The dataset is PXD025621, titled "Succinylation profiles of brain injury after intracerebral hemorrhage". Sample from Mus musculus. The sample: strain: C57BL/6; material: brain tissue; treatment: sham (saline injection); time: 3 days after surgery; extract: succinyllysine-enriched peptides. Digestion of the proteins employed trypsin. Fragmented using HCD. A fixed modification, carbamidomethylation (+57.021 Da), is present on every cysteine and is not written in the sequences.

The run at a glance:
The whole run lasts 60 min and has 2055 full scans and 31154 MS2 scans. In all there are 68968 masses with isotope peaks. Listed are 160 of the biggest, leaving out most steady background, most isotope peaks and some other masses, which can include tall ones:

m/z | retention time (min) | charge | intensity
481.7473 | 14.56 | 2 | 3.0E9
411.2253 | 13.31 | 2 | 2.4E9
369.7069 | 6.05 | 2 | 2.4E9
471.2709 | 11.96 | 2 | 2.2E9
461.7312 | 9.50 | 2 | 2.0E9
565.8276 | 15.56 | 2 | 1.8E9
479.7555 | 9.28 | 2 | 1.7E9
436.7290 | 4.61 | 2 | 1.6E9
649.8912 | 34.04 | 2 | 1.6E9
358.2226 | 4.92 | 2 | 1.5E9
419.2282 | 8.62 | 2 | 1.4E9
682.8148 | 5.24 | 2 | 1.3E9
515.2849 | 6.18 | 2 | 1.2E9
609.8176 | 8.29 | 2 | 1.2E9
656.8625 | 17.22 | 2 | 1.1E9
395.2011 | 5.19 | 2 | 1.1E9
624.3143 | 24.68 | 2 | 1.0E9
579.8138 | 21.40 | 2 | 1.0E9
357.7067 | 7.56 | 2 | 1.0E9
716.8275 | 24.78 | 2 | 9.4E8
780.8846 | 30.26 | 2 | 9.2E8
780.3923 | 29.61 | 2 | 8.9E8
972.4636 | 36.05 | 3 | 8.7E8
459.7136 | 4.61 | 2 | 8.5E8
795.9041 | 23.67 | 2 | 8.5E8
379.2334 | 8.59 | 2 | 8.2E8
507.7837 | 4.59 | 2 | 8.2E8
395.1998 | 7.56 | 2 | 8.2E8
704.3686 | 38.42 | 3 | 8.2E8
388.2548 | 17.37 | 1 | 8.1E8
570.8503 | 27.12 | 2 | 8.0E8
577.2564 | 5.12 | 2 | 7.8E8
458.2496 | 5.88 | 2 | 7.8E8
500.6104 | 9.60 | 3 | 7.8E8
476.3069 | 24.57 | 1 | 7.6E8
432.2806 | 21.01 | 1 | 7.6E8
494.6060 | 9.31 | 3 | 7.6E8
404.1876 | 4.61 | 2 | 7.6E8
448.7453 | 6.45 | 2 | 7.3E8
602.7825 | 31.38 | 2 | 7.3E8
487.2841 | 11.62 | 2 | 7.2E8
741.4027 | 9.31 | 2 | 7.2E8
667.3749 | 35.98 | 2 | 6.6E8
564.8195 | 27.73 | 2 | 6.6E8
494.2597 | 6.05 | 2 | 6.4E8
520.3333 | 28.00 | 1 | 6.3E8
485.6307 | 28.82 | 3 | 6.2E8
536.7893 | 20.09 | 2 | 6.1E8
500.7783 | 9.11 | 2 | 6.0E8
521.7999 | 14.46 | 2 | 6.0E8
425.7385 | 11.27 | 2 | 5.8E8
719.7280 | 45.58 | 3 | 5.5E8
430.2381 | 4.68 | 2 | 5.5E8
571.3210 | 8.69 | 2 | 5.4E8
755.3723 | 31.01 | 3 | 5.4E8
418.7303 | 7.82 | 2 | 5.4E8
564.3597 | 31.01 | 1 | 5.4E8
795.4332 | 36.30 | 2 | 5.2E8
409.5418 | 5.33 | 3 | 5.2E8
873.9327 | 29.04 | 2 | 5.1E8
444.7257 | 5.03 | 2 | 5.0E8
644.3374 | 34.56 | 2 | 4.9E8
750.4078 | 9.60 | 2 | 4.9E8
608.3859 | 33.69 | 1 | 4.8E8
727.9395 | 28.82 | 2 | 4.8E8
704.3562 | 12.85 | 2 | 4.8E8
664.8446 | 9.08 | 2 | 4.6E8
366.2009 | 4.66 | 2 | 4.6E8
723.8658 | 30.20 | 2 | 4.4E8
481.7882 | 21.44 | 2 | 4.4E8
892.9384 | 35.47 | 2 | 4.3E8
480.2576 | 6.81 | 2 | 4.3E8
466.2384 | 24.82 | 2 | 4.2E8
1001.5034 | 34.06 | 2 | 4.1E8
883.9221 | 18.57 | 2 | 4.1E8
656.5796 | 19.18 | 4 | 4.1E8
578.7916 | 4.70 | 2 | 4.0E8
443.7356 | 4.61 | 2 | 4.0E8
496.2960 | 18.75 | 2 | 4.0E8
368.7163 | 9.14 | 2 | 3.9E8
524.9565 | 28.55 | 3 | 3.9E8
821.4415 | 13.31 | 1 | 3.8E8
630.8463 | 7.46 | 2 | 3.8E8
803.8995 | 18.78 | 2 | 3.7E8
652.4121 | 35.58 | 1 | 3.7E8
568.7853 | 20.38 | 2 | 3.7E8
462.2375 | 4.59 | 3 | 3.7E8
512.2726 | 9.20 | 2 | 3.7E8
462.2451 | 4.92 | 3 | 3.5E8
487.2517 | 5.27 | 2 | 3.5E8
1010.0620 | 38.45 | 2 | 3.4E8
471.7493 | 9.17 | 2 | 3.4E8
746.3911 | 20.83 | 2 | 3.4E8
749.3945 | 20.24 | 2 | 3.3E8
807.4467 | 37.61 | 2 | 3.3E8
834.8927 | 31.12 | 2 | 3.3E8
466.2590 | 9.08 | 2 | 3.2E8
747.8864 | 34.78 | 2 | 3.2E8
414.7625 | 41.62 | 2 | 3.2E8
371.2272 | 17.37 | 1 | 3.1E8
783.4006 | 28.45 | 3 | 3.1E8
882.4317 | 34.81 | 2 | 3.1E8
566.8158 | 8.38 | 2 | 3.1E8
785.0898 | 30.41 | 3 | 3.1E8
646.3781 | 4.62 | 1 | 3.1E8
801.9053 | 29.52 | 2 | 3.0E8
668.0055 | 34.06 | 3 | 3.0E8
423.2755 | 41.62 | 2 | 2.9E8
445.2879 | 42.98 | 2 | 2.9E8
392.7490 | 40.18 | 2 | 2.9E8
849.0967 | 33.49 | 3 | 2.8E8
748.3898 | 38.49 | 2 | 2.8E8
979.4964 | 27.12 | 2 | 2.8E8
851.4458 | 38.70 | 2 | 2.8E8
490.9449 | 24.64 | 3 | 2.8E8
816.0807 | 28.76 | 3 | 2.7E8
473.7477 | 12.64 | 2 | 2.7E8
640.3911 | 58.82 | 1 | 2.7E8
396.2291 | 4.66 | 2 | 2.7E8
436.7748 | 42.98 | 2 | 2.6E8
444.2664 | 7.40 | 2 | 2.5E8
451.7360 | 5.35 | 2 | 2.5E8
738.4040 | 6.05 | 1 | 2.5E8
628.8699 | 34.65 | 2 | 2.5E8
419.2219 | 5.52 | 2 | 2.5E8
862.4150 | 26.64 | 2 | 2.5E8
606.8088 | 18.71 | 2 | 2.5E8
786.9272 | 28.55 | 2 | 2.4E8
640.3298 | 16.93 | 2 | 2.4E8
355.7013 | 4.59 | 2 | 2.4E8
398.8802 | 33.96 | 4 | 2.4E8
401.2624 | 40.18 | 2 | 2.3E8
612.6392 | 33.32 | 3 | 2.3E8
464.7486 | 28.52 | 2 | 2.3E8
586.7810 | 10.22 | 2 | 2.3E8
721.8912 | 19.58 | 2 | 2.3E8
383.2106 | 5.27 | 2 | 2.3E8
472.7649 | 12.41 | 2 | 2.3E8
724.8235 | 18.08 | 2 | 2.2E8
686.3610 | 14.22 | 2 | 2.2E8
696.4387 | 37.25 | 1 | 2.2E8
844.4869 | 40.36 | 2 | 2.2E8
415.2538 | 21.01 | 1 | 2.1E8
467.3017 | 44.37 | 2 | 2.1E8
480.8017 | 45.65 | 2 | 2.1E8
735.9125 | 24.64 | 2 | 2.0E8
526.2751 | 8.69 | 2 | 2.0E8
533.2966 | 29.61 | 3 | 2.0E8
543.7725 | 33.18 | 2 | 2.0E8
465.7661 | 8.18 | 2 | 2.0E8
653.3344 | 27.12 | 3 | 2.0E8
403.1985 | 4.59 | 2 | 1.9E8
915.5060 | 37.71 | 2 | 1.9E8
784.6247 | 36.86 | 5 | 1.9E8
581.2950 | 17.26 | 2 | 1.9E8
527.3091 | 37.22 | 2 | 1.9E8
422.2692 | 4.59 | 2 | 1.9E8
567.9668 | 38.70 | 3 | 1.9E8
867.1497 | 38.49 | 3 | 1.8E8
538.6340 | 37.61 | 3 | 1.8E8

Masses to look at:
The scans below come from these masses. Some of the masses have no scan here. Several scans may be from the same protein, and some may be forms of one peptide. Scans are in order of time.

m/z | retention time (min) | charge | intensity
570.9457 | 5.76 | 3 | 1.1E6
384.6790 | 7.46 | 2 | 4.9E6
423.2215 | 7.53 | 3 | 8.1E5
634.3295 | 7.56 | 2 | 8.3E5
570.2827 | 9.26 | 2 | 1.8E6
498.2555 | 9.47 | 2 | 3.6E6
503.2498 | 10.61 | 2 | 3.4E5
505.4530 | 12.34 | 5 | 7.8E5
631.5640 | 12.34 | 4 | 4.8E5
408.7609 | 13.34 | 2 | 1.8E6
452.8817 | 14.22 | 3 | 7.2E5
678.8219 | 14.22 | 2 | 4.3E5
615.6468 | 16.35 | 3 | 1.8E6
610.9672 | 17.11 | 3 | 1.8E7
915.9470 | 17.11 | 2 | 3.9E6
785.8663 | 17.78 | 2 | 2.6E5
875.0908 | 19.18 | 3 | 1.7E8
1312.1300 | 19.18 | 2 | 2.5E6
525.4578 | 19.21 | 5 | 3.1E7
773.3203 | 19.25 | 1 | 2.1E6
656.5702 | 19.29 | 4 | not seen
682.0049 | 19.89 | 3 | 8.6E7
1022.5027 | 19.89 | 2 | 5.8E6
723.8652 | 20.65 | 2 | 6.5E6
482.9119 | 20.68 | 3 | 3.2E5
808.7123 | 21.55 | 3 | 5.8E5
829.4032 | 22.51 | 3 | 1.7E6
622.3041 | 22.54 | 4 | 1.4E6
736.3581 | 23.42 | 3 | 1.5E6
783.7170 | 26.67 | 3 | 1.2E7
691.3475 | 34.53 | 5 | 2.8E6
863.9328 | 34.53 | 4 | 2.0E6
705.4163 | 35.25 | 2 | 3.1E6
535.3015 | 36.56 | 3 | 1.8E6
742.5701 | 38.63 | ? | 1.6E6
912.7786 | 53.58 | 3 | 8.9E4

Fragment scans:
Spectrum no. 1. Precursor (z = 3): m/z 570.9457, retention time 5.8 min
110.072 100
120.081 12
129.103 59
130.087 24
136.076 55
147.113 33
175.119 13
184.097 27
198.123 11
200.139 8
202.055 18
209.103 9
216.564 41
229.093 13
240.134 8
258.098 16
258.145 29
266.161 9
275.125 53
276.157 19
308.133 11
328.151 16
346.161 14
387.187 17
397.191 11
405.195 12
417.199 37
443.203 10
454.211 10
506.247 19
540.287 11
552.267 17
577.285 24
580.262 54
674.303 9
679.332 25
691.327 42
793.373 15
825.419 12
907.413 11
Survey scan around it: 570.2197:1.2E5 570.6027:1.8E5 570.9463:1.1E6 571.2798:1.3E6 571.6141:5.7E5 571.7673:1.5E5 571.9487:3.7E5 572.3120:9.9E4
Shortlist:
1. HHAAYVNNLNATEEK, probability 99%
Fragment assignments:
  147.113 y1
  276.157 y2
  405.195 y3
  506.247 y4
  577.285 y5
  691.327 y6
  275.125 b2
  346.161 b3
  417.199 b4
  209.103 b4++
  580.262 b5
  679.332 b6
  793.373 b7
  397.191 b7++
  907.413 b8
  454.211 b8++
  129.103 y1-H2O
  130.087 y1-NH3
  258.145 y2-H2O
  387.187 y3-H2O
  674.303 y6-NH3
  328.151 b3-H2O
  552.267 a5
  229.093 int. NN
  443.203 int. HAAY
  110.072 Imm-H
  136.076 Imm-Y

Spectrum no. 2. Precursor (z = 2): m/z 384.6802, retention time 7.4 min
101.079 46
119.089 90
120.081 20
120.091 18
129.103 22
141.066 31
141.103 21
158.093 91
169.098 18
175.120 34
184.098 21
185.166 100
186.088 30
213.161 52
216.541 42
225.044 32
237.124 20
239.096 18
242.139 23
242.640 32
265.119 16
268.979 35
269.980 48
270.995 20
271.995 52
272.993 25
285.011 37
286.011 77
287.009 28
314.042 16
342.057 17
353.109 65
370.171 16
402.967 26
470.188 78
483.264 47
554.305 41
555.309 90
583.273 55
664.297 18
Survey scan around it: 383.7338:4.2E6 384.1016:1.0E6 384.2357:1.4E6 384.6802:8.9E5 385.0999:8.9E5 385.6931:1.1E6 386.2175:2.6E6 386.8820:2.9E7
Shortlist: not identified

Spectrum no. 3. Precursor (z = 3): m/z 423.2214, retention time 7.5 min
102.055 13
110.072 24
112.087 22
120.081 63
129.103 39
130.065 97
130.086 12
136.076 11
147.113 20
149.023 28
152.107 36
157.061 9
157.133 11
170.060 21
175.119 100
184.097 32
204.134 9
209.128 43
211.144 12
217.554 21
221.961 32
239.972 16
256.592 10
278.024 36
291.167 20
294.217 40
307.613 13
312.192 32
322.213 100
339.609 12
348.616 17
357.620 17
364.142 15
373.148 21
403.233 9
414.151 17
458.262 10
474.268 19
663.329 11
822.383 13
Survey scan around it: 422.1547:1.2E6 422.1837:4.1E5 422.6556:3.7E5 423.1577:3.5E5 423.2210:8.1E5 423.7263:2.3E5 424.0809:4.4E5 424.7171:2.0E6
Shortlist:
1. KIESFGSK[+100.0160]SGK, probability 90%
Fragment assignments:
  147.113 y1
  204.134 y2
  291.167 y3
  663.329 y6
  458.262 b4
  129.103 y1-H2O
  130.086 y1-NH3
  102.055 Imm-E
  120.081 Imm-F

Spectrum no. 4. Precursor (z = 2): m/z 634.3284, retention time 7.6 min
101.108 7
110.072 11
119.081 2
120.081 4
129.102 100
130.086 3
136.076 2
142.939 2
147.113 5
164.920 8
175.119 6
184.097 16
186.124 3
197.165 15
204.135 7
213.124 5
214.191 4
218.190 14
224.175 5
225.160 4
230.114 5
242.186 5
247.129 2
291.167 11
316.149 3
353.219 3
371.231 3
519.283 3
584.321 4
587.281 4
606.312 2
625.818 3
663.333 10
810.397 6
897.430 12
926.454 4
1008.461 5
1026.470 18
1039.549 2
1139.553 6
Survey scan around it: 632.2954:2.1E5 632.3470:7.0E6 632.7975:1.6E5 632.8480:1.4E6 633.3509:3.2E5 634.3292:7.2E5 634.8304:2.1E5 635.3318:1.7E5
The same neutral mass as scan 3, at another charge and at about the same time. Recurring here: that scan's y1, y2, y3 and y6.
Shortlist:
1. KIESFGSK[+100.0160]SGK, probability 99%
Fragment assignments:
  147.113 y1
  204.135 y2
  291.167 y3
  519.283 y4
  606.312 y5
  663.333 y6
  810.397 y7
  897.430 y8
  1026.470 y9
  1139.553 y10
  242.186 b2
  371.231 b3
  129.102 y1-H2O
  130.086 y1-NH3
  186.124 y2-H2O
  1008.461 y9-H2O
  224.175 b2-H2O
  225.160 b2-NH3
  353.219 b3-H2O
  101.108 a1
  214.191 a2
  625.818 p-NH3++
  120.081 Imm-F

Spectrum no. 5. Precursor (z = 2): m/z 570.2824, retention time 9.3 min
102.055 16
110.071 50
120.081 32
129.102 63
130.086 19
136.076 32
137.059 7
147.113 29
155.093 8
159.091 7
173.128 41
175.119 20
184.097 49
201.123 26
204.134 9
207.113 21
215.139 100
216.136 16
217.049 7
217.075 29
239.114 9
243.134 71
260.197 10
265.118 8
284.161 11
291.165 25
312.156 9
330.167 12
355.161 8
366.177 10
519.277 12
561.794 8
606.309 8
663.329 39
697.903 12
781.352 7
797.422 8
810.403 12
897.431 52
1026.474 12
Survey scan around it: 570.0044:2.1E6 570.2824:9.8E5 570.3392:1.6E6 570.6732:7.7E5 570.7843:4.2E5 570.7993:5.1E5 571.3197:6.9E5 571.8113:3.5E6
Compared with scan 4, this peptide measures about 128.09 Da lighter. The peaks in common include scan 4's y2, y3, y4, y5, y6, y7, y8 and y9. Moved by the same mass: that scan's b3 to 243.134 (b2 here).
Shortlist:
1. IESFGSK[+100.0160]SGK, probability 99%
Fragment assignments:
  147.113 y1
  204.134 y2
  291.165 y3
  519.277 y4
  606.309 y5
  663.329 y6
  810.403 y7
  897.431 y8
  1026.474 y9
  243.134 b2
  330.167 b3
  129.102 y1-H2O
  130.086 y1-NH3
  312.156 b3-H2O
  215.139 a2
  102.055 Imm-E
  120.081 Imm-F

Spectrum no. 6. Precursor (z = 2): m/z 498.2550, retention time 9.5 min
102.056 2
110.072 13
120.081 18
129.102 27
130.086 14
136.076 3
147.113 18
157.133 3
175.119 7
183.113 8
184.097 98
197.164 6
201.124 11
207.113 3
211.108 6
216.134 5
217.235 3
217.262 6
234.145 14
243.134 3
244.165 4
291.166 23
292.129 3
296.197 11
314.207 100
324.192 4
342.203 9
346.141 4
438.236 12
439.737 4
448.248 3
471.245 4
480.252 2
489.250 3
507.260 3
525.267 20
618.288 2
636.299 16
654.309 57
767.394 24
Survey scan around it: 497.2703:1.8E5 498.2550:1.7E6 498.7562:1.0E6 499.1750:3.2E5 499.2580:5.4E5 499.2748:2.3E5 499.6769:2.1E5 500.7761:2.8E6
Shortlist:
1. K[+100.0160]IESFGSK, probability 99%
Fragment assignments:
  147.113 y1
  234.145 y2
  291.166 y3
  438.236 y4
  525.267 y5
  654.309 y6
  767.394 y7
  342.203 b2
  471.245 b3
  129.102 y1-H2O
  130.086 y1-NH3
  216.134 y2-H2O
  211.108 y4-NH3++
  507.260 y5-H2O
  636.299 y6-H2O
  324.192 b2-H2O
  201.124 a1
  314.207 a2
  489.250 p-H2O++
  243.134 int. IE
  292.129 int. SFG
  102.056 Imm-E
  120.081 Imm-F

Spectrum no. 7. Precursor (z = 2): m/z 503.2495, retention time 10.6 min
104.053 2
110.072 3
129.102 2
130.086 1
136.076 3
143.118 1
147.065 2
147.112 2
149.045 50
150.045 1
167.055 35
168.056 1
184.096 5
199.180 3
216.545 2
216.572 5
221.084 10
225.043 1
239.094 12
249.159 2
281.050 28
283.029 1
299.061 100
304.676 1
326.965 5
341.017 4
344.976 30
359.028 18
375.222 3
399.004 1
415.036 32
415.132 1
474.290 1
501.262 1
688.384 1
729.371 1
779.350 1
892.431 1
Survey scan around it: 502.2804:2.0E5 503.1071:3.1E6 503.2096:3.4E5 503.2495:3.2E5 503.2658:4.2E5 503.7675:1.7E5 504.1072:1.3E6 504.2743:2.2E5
Shortlist:
1. EGMDVVK[+100.0160]K, probability 90%
Fragment assignments:
  147.112 y1
  375.222 y2
  474.290 y3
  688.384 y5
  129.102 y1-H2O
  130.086 y1-NH3
  415.132 b4-H2O
  104.053 Imm-M

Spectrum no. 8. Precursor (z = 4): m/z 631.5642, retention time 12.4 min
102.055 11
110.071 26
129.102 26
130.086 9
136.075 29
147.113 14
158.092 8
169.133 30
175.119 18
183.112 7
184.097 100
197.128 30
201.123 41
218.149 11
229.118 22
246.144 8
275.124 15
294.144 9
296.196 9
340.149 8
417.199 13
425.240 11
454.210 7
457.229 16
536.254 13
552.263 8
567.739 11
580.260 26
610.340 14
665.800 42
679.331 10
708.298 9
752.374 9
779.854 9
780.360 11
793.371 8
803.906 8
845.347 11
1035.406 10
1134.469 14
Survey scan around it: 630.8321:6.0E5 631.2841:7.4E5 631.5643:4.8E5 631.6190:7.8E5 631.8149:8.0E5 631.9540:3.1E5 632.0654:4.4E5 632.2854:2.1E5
Relative to scan 1, the neutral mass is about 812.41 Da heavier. Shared peaks include that scan's b2, b4, b5, b6, b7, b8++ and y1.
Shortlist:
1. HHAAYVNNLNATEEKYHEALAK, probability 90%
Fragment assignments:
  147.113 y1
  218.149 y2
  752.374 y13++
  275.124 b2
  417.199 b4
  580.260 b5
  679.331 b6
  793.371 b7
  454.210 b8++
  129.102 y1-H2O
  130.086 y1-NH3
  201.123 y2-NH3
  552.263 a5
  102.055 Imm-E
  110.071 Imm-H
  136.075 Imm-Y

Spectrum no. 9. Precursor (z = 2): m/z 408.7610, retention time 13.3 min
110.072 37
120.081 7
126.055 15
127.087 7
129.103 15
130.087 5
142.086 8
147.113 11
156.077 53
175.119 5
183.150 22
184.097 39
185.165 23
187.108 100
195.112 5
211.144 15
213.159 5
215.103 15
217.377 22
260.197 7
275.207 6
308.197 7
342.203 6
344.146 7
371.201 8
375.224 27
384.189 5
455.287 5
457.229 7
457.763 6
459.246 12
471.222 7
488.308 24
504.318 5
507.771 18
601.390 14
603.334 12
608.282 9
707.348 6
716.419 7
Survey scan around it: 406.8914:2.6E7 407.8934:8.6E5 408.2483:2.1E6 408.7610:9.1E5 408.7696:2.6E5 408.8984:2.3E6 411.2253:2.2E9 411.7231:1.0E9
Shortlist: unknown

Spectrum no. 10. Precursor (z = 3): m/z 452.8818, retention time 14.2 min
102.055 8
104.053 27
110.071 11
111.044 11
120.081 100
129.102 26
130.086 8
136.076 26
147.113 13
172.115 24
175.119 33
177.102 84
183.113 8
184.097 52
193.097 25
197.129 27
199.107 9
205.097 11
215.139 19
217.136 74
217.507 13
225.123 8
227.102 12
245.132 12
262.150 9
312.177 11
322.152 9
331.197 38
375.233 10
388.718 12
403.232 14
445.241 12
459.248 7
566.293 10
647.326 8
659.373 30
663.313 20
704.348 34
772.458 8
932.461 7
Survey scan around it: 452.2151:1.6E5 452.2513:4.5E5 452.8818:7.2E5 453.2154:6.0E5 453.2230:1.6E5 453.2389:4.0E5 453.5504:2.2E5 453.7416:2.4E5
Shortlist:
1. GFGYK[+100.0160]GSTFHR, probability 99%
Fragment assignments:
  175.119 y1
  312.177 y2
  459.248 y3
  647.326 y5
  704.348 y6
  932.461 y7
  205.097 b2
  177.102 a2
  110.071 Imm-H
  120.081 Imm-F
  136.076 Imm-Y
Another precursor seems to contribute: MLTINPSK (2+), giving y1 147.113, b2 245.132, y3 331.197, y4 445.241, y6 659.373, y7 772.458

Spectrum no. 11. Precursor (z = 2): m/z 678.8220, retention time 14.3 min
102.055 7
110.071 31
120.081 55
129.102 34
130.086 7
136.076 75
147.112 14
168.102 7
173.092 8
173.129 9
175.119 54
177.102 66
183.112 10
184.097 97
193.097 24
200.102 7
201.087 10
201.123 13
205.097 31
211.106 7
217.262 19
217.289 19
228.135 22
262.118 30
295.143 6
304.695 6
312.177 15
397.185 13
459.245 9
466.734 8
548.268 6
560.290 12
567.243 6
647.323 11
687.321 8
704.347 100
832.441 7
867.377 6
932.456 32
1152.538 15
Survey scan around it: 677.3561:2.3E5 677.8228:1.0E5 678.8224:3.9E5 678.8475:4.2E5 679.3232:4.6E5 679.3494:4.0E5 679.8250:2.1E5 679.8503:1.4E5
Same neutral mass as scan 10, at another charge and at about the same time. Shared peaks include scan 10's b2, y1, y2, y3, y5, y6 and y7.
Shortlist:
1. GFGYK[+100.0160]GSTFHR, probability 99%
Fragment assignments:
  175.119 y1
  312.177 y2
  459.245 y3
  560.290 y4
  647.323 y5
  704.347 y6
  932.456 y7
  466.734 y7++
  548.268 y8++
  1152.538 y9
  205.097 b2
  262.118 b3
  687.321 y6-NH3
  177.102 a2
  110.071 Imm-H
  120.081 Imm-F
  136.076 Imm-Y

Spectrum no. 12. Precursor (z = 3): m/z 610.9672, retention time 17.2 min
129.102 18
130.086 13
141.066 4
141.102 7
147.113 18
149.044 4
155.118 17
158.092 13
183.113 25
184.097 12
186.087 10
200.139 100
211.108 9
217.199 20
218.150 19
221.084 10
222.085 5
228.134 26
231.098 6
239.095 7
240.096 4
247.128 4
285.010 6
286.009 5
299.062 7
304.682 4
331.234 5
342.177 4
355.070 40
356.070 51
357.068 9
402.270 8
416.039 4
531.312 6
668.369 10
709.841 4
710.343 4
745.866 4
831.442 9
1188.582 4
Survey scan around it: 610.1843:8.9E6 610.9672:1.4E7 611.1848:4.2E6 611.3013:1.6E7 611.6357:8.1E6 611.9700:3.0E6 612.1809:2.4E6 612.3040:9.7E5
Shortlist:
1. NLNATEEK[+100.0160]YHEALAK, probability 90%
Fragment assignments:
  147.113 y1
  218.150 y2
  331.234 y3
  402.270 y4
  531.312 y5
  668.369 y6
  831.442 y7
  1188.582 y9
  709.841 y11++
  228.134 b2
  342.177 b3
  129.102 y1-H2O
  130.086 y1-NH3
  211.108 b2-NH3
  200.139 a2
  158.092 int. NA-CO
  186.087 int. NA
  231.098 int. TE
  710.343 y11++ M+1

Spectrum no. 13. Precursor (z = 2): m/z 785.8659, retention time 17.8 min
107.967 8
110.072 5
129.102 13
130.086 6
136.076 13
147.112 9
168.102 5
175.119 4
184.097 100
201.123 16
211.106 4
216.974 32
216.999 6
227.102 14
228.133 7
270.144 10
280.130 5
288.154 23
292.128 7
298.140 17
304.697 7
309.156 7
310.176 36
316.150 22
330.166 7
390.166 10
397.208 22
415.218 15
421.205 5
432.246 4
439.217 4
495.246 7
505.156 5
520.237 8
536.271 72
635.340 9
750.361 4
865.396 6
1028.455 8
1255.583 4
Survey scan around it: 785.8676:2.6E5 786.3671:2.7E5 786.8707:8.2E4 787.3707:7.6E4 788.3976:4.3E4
Shortlist:
1. K[+100.0160]SVQYDDVPEYK, probability 99%
Fragment assignments:
  147.112 y1
  310.176 y2
  439.217 y3
  536.271 y4
  635.340 y5
  750.361 y6
  865.396 y7
  1028.455 y8
  1255.583 y10
  316.150 b2
  415.218 b3
  129.102 y1-H2O
  130.086 y1-NH3
  421.205 y3-H2O
  298.140 b2-H2O
  397.208 b3-H2O
  201.123 a1
  288.154 a2
  227.102 int. PE
  228.133 int. VQ
  292.128 int. QY
  390.166 int. PEY
  136.076 Imm-Y

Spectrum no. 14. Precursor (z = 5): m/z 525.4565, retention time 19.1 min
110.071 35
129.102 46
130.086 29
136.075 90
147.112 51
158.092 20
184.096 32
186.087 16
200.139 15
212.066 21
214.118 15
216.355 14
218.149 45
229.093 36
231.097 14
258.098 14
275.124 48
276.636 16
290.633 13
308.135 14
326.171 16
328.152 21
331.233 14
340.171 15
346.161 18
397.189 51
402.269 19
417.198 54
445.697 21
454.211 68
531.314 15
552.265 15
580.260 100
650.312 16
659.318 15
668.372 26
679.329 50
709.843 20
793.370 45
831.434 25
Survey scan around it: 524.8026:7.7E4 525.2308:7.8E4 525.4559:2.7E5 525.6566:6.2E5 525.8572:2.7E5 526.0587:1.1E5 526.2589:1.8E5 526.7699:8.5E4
Against scan 8, the neutral mass is about 100.02 Da heavier. The peaks in common include scan 8's b2, b4, b5, b6, b7, b8++, y1 and y2.
Shortlist:
1. HHAAYVNNLNATEEK[+100.0160]YHEALAK, probability 99%
Fragment assignments:
  147.112 y1
  218.149 y2
  331.233 y3
  402.269 y4
  531.314 y5
  668.372 y6
  831.434 y7
  659.318 y10++
  709.843 y11++
  275.124 b2
  346.161 b3
  417.198 b4
  580.260 b5
  290.633 b5++
  679.329 b6
  340.171 b6++
  793.370 b7
  397.189 b7++
  454.211 b8++
  129.102 y1-H2O
  130.086 y1-NH3
  200.139 y2-H2O
  650.312 y10-H2O++
  328.152 b3-H2O
  445.697 b8-NH3++
  552.265 a5
  158.092 int. NA-CO
  186.087 int. NA
  214.118 int. VN
  229.093 int. NN
  231.097 int. TE
  110.071 Imm-H
  136.075 Imm-Y

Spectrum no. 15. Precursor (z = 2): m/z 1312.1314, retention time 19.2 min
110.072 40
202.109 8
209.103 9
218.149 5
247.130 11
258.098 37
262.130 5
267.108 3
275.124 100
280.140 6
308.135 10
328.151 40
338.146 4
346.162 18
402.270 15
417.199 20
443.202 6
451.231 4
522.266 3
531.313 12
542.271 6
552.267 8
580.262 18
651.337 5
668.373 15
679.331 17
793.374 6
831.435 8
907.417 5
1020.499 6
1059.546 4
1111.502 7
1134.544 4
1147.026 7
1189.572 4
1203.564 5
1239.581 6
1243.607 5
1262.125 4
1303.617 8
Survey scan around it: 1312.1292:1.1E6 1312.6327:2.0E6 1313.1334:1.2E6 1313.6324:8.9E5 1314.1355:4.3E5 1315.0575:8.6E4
The same neutral mass as scan 14, at another charge and at about the same time. The peaks in common include scan 14's b5, b6, b7, y2, y4, y5, y6 and y7.
Shortlist:
1. HHAAYVNNLNATEEK[+100.0160]YHEALAK, probability 99%
Fragment assignments:
  218.149 y2
  402.270 y4
  531.313 y5
  668.373 y6
  831.435 y7
  1059.546 y8
  1243.607 y21++
  275.124 b2
  346.162 b3
  417.199 b4
  580.262 b5
  679.331 b6
  793.374 b7
  907.417 b8
  1020.499 b9
  1134.544 b10
  1111.502 b18++
  1147.026 b19++
  1203.564 b20++
  328.151 b3-H2O
  247.130 a2
  552.267 a5
  651.337 a6
  1303.617 p-NH3++
  209.103 int. HA
  267.108 int. HE
  280.140 int. HAA
  338.146 int. HEA
  443.202 int. HAAY
  451.231 int. HEAL
  110.072 Imm-H

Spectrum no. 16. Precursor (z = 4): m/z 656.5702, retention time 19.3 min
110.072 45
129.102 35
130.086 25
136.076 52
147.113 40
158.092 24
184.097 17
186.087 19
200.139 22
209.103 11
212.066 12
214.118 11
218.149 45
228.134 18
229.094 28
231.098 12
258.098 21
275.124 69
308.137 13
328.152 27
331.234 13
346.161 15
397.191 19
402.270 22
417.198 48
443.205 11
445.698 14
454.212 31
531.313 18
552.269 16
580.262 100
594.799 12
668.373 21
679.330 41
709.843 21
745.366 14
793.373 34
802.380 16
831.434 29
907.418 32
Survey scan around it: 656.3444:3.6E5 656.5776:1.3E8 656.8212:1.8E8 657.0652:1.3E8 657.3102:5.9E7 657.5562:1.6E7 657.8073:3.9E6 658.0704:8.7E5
Same neutral mass as scan 15, at another charge and at about the same time. Shared peaks include that scan's b6, b7, b8, y2, y4, y5, y6 and y7.
Shortlist:
1. HHAAYVNNLNATEEK[+100.0160]YHEALAK, probability 99%
Fragment assignments:
  147.113 y1
  218.149 y2
  331.234 y3
  402.270 y4
  531.313 y5
  668.373 y6
  831.434 y7
  594.799 y9++
  709.843 y11++
  745.366 y12++
  802.380 y13++
  275.124 b2
  346.161 b3
  417.198 b4
  209.103 b4++
  580.262 b5
  679.330 b6
  793.373 b7
  397.191 b7++
  907.418 b8
  454.212 b8++
  129.102 y1-H2O
  130.086 y1-NH3
  200.139 y2-H2O
  328.152 b3-H2O
  445.698 b8-NH3++
  552.269 a5
  158.092 int. NA-CO
  186.087 int. NA
  214.118 int. VN
  228.134 int. NL
  229.094 int. NN
  231.098 int. TE
  443.205 int. HAAY
  110.072 Imm-H
  136.076 Imm-Y

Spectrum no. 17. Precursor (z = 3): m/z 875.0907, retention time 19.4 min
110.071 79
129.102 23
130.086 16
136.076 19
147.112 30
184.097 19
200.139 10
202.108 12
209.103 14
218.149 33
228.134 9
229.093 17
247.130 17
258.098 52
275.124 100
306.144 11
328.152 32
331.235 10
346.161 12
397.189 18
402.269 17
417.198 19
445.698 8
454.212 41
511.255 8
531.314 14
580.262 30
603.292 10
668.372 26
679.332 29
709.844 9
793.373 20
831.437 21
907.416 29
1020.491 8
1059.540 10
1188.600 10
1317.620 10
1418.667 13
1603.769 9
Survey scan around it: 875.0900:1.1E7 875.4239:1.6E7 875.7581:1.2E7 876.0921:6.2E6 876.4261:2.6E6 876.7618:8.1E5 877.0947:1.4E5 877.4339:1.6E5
The same neutral mass as scan 16, at another charge and at about the same time. Recurring here: that scan's y1, y2, y3, y4, y5, y6, y7 and y11++.
Shortlist:
1. HHAAYVNNLNATEEK[+100.0160]YHEALAK, probability 99%
Fragment assignments:
  147.112 y1
  218.149 y2
  331.235 y3
  402.269 y4
  531.314 y5
  668.372 y6
  831.437 y7
  1059.540 y8
  1188.600 y9
  1317.620 y10
  1418.667 y11
  709.844 y11++
  1603.769 y13
  275.124 b2
  346.161 b3
  417.198 b4
  209.103 b4++
  580.262 b5
  679.332 b6
  793.373 b7
  397.189 b7++
  907.416 b8
  454.212 b8++
  1020.491 b9
  603.292 b11++
  129.102 y1-H2O
  130.086 y1-NH3
  200.139 y2-H2O
  328.152 b3-H2O
  445.698 b8-NH3++
  247.130 a2
  228.134 int. NL
  229.093 int. NN
  306.144 int. AAY
  110.071 Imm-H
  136.076 Imm-Y

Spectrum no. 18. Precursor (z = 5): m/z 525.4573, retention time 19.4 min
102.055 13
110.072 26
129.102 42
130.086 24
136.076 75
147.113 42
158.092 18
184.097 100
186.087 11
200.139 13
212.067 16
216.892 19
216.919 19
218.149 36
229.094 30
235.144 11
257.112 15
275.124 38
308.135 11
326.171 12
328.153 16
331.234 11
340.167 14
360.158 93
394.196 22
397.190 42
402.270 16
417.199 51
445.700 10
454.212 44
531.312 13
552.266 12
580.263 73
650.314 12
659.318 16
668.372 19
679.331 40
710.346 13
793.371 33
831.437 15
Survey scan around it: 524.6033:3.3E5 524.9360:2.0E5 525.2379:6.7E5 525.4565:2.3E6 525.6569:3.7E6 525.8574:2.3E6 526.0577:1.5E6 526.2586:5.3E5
The same neutral mass as scan 17, at another charge and at about the same time. Recurring here: that scan's b8++, y1, y2, y3, y4, y5, y6 and y7.
Shortlist:
1. HHAAYVNNLNATEEK[+100.0160]YHEALAK, probability 99%
Fragment assignments:
  147.113 y1
  218.149 y2
  331.234 y3
  402.270 y4
  531.312 y5
  668.372 y6
  831.437 y7
  659.318 y10++
  275.124 b2
  417.199 b4
  580.263 b5
  679.331 b6
  340.167 b6++
  793.371 b7
  397.190 b7++
  454.212 b8++
  129.102 y1-H2O
  130.086 y1-NH3
  200.139 y2-H2O
  650.314 y10-H2O++
  257.112 b2-H2O
  328.153 b3-H2O
  445.700 b8-NH3++
  552.266 a5
  158.092 int. NA-CO
  186.087 int. NA
  229.094 int. NN
  102.055 Imm-E
  110.072 Imm-H
  136.076 Imm-Y

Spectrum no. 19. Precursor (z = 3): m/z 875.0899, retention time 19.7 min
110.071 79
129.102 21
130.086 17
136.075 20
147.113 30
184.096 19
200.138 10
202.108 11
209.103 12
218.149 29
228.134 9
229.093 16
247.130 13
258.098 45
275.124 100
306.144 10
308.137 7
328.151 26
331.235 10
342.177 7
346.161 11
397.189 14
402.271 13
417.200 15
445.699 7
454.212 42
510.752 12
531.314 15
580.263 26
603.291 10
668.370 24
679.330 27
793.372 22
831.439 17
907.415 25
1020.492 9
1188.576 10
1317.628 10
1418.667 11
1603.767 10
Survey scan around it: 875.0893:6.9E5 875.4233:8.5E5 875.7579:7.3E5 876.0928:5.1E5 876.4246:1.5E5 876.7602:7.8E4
Same neutral mass as scan 15, in a different charge state and at about the same time. The peaks in common include that scan's b7, b8, b9, y2, y4, y5, y6 and y7.
Shortlist:
1. HHAAYVNNLNATEEK[+100.0160]YHEALAK, probability 99%
Fragment assignments:
  147.113 y1
  218.149 y2
  331.235 y3
  402.271 y4
  531.314 y5
  668.370 y6
  831.439 y7
  1188.576 y9
  1317.628 y10
  1418.667 y11
  1603.767 y13
  275.124 b2
  346.161 b3
  417.200 b4
  209.103 b4++
  580.263 b5
  679.330 b6
  793.372 b7
  397.189 b7++
  907.415 b8
  454.212 b8++
  1020.492 b9
  510.752 b9++
  603.291 b11++
  129.102 y1-H2O
  130.086 y1-NH3
  200.138 y2-H2O
  328.151 b3-H2O
  445.699 b8-NH3++
  247.130 a2
  228.134 int. NL
  229.093 int. NN
  306.144 int. AAY
  342.177 int. NNL
  110.071 Imm-H
  136.075 Imm-Y

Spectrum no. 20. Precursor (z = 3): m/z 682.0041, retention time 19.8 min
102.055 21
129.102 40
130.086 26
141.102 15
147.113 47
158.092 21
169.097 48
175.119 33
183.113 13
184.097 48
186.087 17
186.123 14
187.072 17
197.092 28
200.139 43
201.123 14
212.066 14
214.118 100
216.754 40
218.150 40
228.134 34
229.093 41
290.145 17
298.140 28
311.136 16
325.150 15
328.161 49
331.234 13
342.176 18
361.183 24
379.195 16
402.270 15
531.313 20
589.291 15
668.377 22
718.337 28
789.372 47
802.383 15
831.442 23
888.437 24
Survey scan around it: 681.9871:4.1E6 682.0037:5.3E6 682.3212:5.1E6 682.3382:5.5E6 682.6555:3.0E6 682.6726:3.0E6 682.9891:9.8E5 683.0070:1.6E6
Relative to scan 12, the neutral mass is about 213.11 Da heavier. The peaks in common include that scan's y1, y2, y3, y4, y5, y6 and y7.
Shortlist:
1. VNNLNATEEK[+100.0160]YHEALAK, probability 90%
Fragment assignments:
  147.113 y1
  218.150 y2
  331.234 y3
  402.270 y4
  531.313 y5
  668.377 y6
  831.442 y7
  802.383 y13++
  214.118 b2
  328.161 b3
  129.102 y1-H2O
  130.086 y1-NH3
  200.139 y2-H2O
  201.123 y2-NH3
  197.092 b2-NH3
  311.136 b3-NH3
  186.123 a2
  342.176 int. NNL
  102.055 Imm-E

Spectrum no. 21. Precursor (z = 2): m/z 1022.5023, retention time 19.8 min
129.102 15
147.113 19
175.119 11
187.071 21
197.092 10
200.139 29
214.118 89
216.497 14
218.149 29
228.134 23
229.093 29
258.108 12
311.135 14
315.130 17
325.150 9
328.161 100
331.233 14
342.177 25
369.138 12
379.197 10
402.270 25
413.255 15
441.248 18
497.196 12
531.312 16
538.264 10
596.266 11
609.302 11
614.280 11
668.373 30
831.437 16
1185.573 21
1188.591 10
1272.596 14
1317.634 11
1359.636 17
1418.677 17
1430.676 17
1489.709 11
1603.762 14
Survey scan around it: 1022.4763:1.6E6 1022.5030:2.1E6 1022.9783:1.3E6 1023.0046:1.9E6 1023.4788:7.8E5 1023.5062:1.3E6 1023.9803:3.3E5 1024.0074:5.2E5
Same neutral mass as scan 20, in a different charge state and at about the same time. Recurring here: scan 20's b3, y1, y2, y3, y4, y5, y6 and y7.
Shortlist:
1. VNNLNATEEK[+100.0160]YHEALAK, probability 90%
Fragment assignments:
  147.113 y1
  218.149 y2
  331.233 y3
  402.270 y4
  531.312 y5
  668.373 y6
  831.437 y7
  1188.591 y9
  1317.634 y10
  1418.677 y11
  1489.709 y12
  1603.762 y13
  214.118 b2
  328.161 b3
  441.248 b4
  129.102 y1-H2O
  200.139 y2-H2O
  197.092 b2-NH3
  311.135 b3-NH3
  538.264 b5-NH3
  609.302 b6-NH3
  228.134 int. NL
  229.093 int. NN
  342.177 int. NNL

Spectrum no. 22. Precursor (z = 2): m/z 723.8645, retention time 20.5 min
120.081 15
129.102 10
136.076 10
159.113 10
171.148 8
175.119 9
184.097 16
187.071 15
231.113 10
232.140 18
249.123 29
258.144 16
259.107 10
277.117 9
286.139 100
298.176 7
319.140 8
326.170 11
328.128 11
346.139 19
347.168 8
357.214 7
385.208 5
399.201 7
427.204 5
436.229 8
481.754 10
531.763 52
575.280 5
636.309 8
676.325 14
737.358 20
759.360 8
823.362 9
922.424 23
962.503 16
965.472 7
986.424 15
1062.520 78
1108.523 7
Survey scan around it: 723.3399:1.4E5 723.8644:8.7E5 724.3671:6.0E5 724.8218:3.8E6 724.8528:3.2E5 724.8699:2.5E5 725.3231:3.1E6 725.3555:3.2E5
Shortlist:
1. ADVVPK[+100.0160]TAENFR, probability 99%
Fragment assignments:
  175.119 y1
  436.229 y3
  636.309 y5
  737.358 y6
  965.472 y7
  1062.520 y8
  531.763 y8++
  187.071 b2
  286.139 b3
  385.208 b4
  1108.523 b10-NH3
  258.144 a3
  357.214 a4
  298.176 int. PK[+100.0160]-CO
  326.170 int. PK[+100.0160]
  120.081 Imm-F

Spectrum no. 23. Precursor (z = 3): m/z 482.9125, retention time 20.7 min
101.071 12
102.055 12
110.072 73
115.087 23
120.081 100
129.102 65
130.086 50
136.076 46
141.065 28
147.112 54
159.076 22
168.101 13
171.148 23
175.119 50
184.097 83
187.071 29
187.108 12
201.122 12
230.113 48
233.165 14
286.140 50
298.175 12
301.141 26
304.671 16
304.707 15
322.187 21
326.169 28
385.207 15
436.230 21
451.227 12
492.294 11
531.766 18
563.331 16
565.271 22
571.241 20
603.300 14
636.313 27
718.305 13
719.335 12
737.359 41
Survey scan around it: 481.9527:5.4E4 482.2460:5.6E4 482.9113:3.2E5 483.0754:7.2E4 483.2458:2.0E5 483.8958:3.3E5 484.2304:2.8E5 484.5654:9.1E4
Same neutral mass as scan 22, in a different charge state and at about the same time. Shared peaks include that scan's b2, b3, b4, y1, y3, y5, y6 and y8++.
Shortlist:
1. ADVVPK[+100.0160]TAENFR, probability 99%
Fragment assignments:
  175.119 y1
  322.187 y2
  436.230 y3
  565.271 y4
  636.313 y5
  737.359 y6
  531.766 y8++
  187.071 b2
  286.140 b3
  385.207 b4
  159.076 a2
  102.055 Imm-E
  120.081 Imm-F

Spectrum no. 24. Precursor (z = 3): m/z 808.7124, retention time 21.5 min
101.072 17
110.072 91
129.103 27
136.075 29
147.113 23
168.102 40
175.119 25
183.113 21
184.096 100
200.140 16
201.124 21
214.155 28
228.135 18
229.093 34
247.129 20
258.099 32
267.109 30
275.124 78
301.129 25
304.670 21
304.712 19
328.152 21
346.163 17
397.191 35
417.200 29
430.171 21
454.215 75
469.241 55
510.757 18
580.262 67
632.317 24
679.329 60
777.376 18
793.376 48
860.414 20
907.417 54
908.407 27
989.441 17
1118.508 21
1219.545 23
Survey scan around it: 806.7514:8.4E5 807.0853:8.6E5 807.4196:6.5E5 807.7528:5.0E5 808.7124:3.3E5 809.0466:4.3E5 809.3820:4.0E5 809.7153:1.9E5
Compared with scan 14, the neutral mass is about 199.13 Da lighter. The peaks in common include scan 14's b2, b3, b4, b5, b6, b7, b7++ and b8++. Shifted by that mass: scan 14's y6 to 469.241 (y4 here).
Shortlist:
1. HHAAYVNNLNATEEK[+100.0160]YHEAL, probability 90%
Fragment assignments:
  469.241 y4
  860.414 y6
  989.441 y7
  1118.508 y8
  1219.545 y9
  275.124 b2
  346.163 b3
  417.200 b4
  580.262 b5
  679.329 b6
  793.376 b7
  397.191 b7++
  907.417 b8
  454.215 b8++
  510.757 b9++
  328.152 b3-H2O
  247.129 a2
  200.140 int. NL-CO
  228.135 int. NL
  229.093 int. NN
  267.109 int. HE
  301.129 int. YH
  430.171 int. YHE
  110.072 Imm-H
  136.075 Imm-Y

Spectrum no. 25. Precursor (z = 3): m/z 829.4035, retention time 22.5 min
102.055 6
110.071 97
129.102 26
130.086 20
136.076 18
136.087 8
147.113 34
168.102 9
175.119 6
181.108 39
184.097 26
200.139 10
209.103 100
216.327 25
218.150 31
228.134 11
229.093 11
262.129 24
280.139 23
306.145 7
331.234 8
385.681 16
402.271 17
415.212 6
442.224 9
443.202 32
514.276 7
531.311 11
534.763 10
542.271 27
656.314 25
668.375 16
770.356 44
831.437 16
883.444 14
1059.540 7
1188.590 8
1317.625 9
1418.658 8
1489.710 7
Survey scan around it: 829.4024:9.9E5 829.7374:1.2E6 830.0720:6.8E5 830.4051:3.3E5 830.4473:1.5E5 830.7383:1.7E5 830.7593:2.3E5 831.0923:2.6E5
Relative to scan 14, the neutral mass is about 137.06 Da lighter. Recurring here: that scan's y1, y2, y3, y4, y5, y6 and y7. Shifted by that mass: scan 14's b3 to 209.103 (b2 here), b4 to 280.139 (b3 here), b5 to 443.202 (b4 here), b6 to 542.271 (b5 here), b7 to 656.314 (b6 here).
Shortlist:
1. HAAYVNNLNATEEK[+100.0160]YHEALAK, probability 90%
Fragment assignments:
  147.113 y1
  218.150 y2
  331.234 y3
  402.271 y4
  531.311 y5
  668.375 y6
  831.437 y7
  1059.540 y8
  1188.590 y9
  1317.625 y10
  1418.658 y11
  1489.710 y12
  209.103 b2
  280.139 b3
  443.202 b4
  542.271 b5
  656.314 b6
  770.356 b7
  385.681 b7++
  883.444 b8
  442.224 b8++
  534.763 b10++
  129.102 y1-H2O
  130.086 y1-NH3
  200.139 y2-H2O
  262.129 b3-H2O
  181.108 a2
  514.276 a5
  228.134 int. NL
  229.093 int. NN
  306.145 int. AAY
  102.055 Imm-E
  110.071 Imm-H
  136.076 Imm-Y

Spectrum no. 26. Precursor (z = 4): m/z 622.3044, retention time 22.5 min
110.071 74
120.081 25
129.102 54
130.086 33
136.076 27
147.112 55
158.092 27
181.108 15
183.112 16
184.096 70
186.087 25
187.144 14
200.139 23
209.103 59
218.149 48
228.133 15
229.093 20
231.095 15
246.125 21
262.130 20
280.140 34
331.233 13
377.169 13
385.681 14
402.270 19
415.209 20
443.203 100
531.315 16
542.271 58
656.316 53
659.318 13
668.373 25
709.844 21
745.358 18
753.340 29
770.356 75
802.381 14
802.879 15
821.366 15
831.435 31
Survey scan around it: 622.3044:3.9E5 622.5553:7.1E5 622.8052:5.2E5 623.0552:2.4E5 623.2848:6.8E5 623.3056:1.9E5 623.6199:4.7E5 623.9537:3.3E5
The same neutral mass as scan 25, in a different charge state and at about the same time. The peaks in common include that scan's b7++, y1, y2, y3, y4, y5, y6 and y7.
Shortlist:
1. HAAYVNNLNATEEK[+100.0160]YHEALAK, probability 90%
Fragment assignments:
  147.112 y1
  218.149 y2
  331.233 y3
  402.270 y4
  531.315 y5
  668.373 y6
  831.435 y7
  659.318 y10++
  709.844 y11++
  745.358 y12++
  802.381 y13++
  209.103 b2
  280.140 b3
  443.203 b4
  542.271 b5
  656.316 b6
  770.356 b7
  385.681 b7++
  129.102 y1-H2O
  130.086 y1-NH3
  200.139 y2-H2O
  262.130 b3-H2O
  377.169 b7-NH3++
  181.108 a2
  415.209 a4
  158.092 int. NA-CO
  186.087 int. NA
  228.133 int. NL
  229.093 int. NN
  231.095 int. TE
  110.071 Imm-H
  136.076 Imm-Y
  802.879 y13++ M+1

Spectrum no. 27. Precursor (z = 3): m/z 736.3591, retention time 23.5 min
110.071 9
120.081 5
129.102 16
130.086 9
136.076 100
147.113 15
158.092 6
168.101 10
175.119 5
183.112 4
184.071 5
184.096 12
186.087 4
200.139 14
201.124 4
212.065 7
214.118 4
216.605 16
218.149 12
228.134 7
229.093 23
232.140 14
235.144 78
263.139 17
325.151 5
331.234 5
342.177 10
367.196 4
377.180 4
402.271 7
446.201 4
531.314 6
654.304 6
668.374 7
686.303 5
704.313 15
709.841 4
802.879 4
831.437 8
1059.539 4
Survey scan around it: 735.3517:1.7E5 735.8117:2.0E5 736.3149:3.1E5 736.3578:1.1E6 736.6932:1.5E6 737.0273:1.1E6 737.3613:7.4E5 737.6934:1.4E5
Against scan 20, this peptide measures about 163.06 Da heavier. Shared peaks include that scan's y1, y2, y3, y4, y5, y6 and y7. Moved by the same mass: scan 20's b2 to 377.180 (b3 here).
Shortlist:
1. YVNNLNATEEK[+100.0160]YHEALAK, probability 90%
Fragment assignments:
  147.113 y1
  218.149 y2
  331.234 y3
  402.271 y4
  531.314 y5
  668.374 y6
  831.437 y7
  1059.539 y8
  709.841 y11++
  263.139 b2
  377.180 b3
  129.102 y1-H2O
  130.086 y1-NH3
  200.139 y2-H2O
  201.124 y2-NH3
  235.144 a2
  158.092 int. NA-CO
  186.087 int. NA
  214.118 int. VN
  228.134 int. NL
  229.093 int. NN
  342.177 int. NNL
  110.071 Imm-H
  136.076 Imm-Y

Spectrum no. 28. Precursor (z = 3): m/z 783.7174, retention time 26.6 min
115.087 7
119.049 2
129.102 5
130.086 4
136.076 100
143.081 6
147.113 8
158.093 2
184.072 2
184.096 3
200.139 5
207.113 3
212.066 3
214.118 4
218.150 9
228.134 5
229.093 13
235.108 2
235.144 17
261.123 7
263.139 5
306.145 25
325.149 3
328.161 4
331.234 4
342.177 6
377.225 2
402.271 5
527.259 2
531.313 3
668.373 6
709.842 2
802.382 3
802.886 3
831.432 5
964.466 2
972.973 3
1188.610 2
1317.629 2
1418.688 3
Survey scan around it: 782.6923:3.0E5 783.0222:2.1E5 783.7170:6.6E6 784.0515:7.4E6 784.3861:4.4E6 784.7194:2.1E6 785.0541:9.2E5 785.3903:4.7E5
Against scan 26, the neutral mass is about 137.06 Da lighter. Shared peaks include that scan's y2, y3, y4, y5, y6, y7, y11++ and y13++. Moved by the same mass: scan 26's b3 to 143.081 (b2 here), b4 to 306.145 (b3 here).
Shortlist:
1. AAYVNNLNATEEK[+100.0160]YHEALAK, probability 90%
Fragment assignments:
  147.113 y1
  218.150 y2
  331.234 y3
  402.271 y4
  531.313 y5
  668.373 y6
  831.432 y7
  1317.629 y10
  1418.688 y11
  709.842 y11++
  802.382 y13++
  972.973 y16++
  143.081 b2
  306.145 b3
  129.102 y1-H2O
  130.086 y1-NH3
  200.139 y2-H2O
  964.466 y16-NH3++
  115.087 a2
  207.113 int. AY-CO
  214.118 int. VN
  228.134 int. NL
  229.093 int. NN
  235.108 int. AY
  235.144 int. YV-CO
  263.139 int. YV
  328.161 int. VNN
  342.177 int. NNL
  136.076 Imm-Y
  802.886 y13++ M+1

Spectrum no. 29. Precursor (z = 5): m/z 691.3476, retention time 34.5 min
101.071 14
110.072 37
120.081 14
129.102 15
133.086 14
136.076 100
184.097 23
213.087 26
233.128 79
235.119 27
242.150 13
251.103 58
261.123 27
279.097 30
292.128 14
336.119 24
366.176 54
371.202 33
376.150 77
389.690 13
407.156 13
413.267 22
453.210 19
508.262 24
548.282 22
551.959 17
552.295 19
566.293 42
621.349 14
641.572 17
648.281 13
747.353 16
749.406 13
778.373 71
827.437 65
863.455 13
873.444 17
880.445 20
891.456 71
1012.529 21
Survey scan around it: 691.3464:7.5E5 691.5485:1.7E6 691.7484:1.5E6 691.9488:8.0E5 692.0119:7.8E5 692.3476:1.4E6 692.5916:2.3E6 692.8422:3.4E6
Shortlist:
1. K[+100.0160]HSLPDLPYDYGALEPHINAQIMQLHHSK, probability 40%
Fragment assignments:
  371.202 y3
  508.262 y4
  621.349 y5
  749.406 y6
  880.445 y7
  827.437 y14++
  551.959 y14+++
  1012.529 y18++
  366.176 b2
  453.210 b3
  566.293 b4
  778.373 b6
  389.690 b6++
  891.456 b7
  129.102 y1-H2O
  552.295 y9-H2O++
  548.282 b4-H2O
  873.444 b7-H2O
  213.087 int. PD
  233.128 int. PY-CO
  235.119 int. PH
  242.150 int. QI
  251.103 int. YD-CO
  261.123 int. PY
  279.097 int. YD
  292.128 int. YGA
  336.119 int. DYG
  376.150 int. PYD
  407.156 int. DYGA
  101.071 Imm-Q
  110.072 Imm-H
  136.076 Imm-Y

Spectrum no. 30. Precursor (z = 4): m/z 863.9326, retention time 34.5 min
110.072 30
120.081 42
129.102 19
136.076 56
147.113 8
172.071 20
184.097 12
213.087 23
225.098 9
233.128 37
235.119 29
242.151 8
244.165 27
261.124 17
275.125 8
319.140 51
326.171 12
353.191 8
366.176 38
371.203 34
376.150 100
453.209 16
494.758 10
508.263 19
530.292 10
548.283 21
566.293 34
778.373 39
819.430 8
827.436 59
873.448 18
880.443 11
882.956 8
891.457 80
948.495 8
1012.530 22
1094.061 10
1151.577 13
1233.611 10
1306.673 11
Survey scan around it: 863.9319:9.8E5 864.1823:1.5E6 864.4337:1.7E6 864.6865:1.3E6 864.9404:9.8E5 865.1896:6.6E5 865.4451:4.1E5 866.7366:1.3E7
Shortlist:
1. K[+100.0160]HSLPDLPYDYGALEPHINAQIMQLHHSK, probability 90%
Fragment assignments:
  147.113 y1
  371.203 y3
  508.263 y4
  880.443 y7
  1306.673 y11
  827.436 y14++
  948.495 y16++
  1012.530 y18++
  1094.061 y19++
  366.176 b2
  453.209 b3
  566.293 b4
  778.373 b6
  891.457 b7
  494.758 b8++
  1151.577 b9
  129.102 y1-H2O
  353.191 y3-H2O
  882.956 y15-H2O++
  548.283 b4-H2O
  873.448 b7-H2O
  213.087 int. PD
  225.098 int. HS
  233.128 int. PY-CO
  235.119 int. PH
  242.151 int. QI
  261.124 int. PY
  275.125 int. HH
  326.171 int. LPD
  376.150 int. PYD
  110.072 Imm-H
  136.076 Imm-Y

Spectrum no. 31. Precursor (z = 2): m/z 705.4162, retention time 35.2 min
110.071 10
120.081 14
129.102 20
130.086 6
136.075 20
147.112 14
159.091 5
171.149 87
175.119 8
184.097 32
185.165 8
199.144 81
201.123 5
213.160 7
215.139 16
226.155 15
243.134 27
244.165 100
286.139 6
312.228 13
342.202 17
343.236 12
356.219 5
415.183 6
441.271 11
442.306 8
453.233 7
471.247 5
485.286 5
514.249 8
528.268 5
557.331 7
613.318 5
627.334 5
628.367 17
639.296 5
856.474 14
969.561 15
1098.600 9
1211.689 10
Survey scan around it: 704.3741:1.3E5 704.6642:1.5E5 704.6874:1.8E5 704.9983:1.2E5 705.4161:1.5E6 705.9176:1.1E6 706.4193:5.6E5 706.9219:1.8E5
Shortlist:
1. VVLELK[+100.0160]ADVVPK, probability 99%
Fragment assignments:
  147.112 y1
  244.165 y2
  343.236 y3
  442.306 y4
  557.331 y5
  628.367 y6
  856.474 y7
  969.561 y8
  485.286 y8++
  1098.600 y9
  1211.689 y10
  199.144 b2
  312.228 b3
  441.271 b4
  129.102 y1-H2O
  130.086 y1-NH3
  226.155 y2-H2O
  171.149 a2
  185.165 int. VL-CO
  213.160 int. VL
  215.139 int. LE-CO
  243.134 int. LE
  286.139 int. ADV
  342.202 int. LK[+100.0160]
  356.219 int. LEL
  415.183 int. K[+100.0160]AD
  453.233 int. ELK[+100.0160]-H2O
  471.247 int. ELK[+100.0160]
  514.249 int. K[+100.0160]ADV
  528.268 int. LK[+100.0160]AD

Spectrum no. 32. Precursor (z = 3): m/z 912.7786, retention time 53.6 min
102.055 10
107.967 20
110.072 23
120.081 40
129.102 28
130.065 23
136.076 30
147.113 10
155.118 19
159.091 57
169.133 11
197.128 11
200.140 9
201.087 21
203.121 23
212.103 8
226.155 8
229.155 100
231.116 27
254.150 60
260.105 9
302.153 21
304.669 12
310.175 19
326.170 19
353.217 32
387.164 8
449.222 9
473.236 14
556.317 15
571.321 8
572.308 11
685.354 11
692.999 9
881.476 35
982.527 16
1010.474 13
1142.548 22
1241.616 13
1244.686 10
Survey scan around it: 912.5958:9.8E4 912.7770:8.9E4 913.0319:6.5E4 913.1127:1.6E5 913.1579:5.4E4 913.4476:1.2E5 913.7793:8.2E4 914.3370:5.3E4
Shortlist:
1. VMAFVNYNAWAEVVCTPVEFVYK, probability 99%
Fragment assignments:
  147.113 y1
  310.175 y2
  556.317 y4
  685.354 y5
  881.476 y7
  982.527 y8
  1142.548 y9
  1241.616 y10
  231.116 b2
  302.153 b3
  449.222 b4
  1010.474 b9
  129.102 y1-H2O
  203.121 a2
  169.133 int. PV-CO
  197.128 int. PV
  201.087 int. AE
  260.105 int. VC
  326.170 int. PVE
  387.164 int. WAE
  473.236 int. PVEF
  572.308 int. PVEFV
  102.055 Imm-E
  120.081 Imm-F
  136.076 Imm-Y
  159.091 Imm-W

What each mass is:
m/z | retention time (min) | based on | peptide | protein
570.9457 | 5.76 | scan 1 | HHAAYVNNLNATEEK | Sod2
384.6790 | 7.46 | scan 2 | no label | -
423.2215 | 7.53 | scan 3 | KIESFGSK[+100.0160]SGK | Ppif
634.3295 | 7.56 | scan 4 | KIESFGSK[+100.0160]SGK | Ppif
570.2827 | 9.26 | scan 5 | IESFGSK[+100.0160]SGK | Ppif
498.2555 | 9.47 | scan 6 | K[+100.0160]IESFGSK | Ppif
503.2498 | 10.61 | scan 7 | EGMDVVK[+100.0160]K | Ppif
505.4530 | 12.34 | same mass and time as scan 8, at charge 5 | HHAAYVNNLNATEEKYHEALAK | Sod2
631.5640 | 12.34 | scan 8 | HHAAYVNNLNATEEKYHEALAK | Sod2
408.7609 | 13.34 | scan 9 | no label | -
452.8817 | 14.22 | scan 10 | GFGYK[+100.0160]GSTFHR | Ppif
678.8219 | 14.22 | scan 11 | GFGYK[+100.0160]GSTFHR | Ppif
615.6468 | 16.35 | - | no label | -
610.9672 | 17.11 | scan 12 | NLNATEEK[+100.0160]YHEALAK | Sod2
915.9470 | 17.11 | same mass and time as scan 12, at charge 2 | NLNATEEK[+100.0160]YHEALAK | Sod2
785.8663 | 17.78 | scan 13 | K[+100.0160]SVQYDDVPEYK | Alcam
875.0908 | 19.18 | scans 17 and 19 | HHAAYVNNLNATEEK[+100.0160]YHEALAK | Sod2
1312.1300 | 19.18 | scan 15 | HHAAYVNNLNATEEK[+100.0160]YHEALAK | Sod2
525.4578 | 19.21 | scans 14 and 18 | HHAAYVNNLNATEEK[+100.0160]YHEALAK | Sod2
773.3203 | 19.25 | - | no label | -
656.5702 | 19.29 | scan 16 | HHAAYVNNLNATEEK[+100.0160]YHEALAK | Sod2
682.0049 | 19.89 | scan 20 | VNNLNATEEK[+100.0160]YHEALAK | Sod2
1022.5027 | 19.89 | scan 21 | VNNLNATEEK[+100.0160]YHEALAK | Sod2
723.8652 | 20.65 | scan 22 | ADVVPK[+100.0160]TAENFR | Ppif (or a close relative)
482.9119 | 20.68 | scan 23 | ADVVPK[+100.0160]TAENFR | Ppif (or a close relative)
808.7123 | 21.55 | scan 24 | HHAAYVNNLNATEEK[+100.0160]YHEAL | Sod2
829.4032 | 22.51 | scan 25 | HAAYVNNLNATEEK[+100.0160]YHEALAK | Sod2
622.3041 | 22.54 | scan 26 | HAAYVNNLNATEEK[+100.0160]YHEALAK | Sod2
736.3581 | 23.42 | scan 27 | YVNNLNATEEK[+100.0160]YHEALAK | Sod2
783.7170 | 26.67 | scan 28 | AAYVNNLNATEEK[+100.0160]YHEALAK | Sod2
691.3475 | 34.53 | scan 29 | K[+100.0160]HSLPDLPYDYGALEPHINAQIMQLHHSK (only a guess) | Sod2, if the peptide is right
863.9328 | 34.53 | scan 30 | K[+100.0160]HSLPDLPYDYGALEPHINAQIMQLHHSK | Sod2
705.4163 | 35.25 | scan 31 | VVLELK[+100.0160]ADVVPK | Ppif
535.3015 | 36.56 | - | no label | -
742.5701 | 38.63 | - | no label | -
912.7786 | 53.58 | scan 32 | VMAFVNYNAWAEVVCTPVEFVYK | Vat1l

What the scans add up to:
- Scans 1, 8, 12, 14, 15, 16, 17, 18, 19, 20, 21, 24, 25, 26, 27, 28 and 30: 9 peptides of Superoxide dismutase [Mn], mitochondrial (Sod2, P09671). These scans cover residues 25-75 of its 222 residues. Scan 29 may belong here too.
- Scans 3, 4, 5, 6, 7, 10, 11, 22, 23 and 31: 7 peptides of Peptidyl-prolyl cis-trans isomerase F, mitochondrial (Ppif, Q99KR7). These scans cover residues 61-78, 86-96 and 175-192 of its 206 residues. 1 of the peptides could also come from a close relative.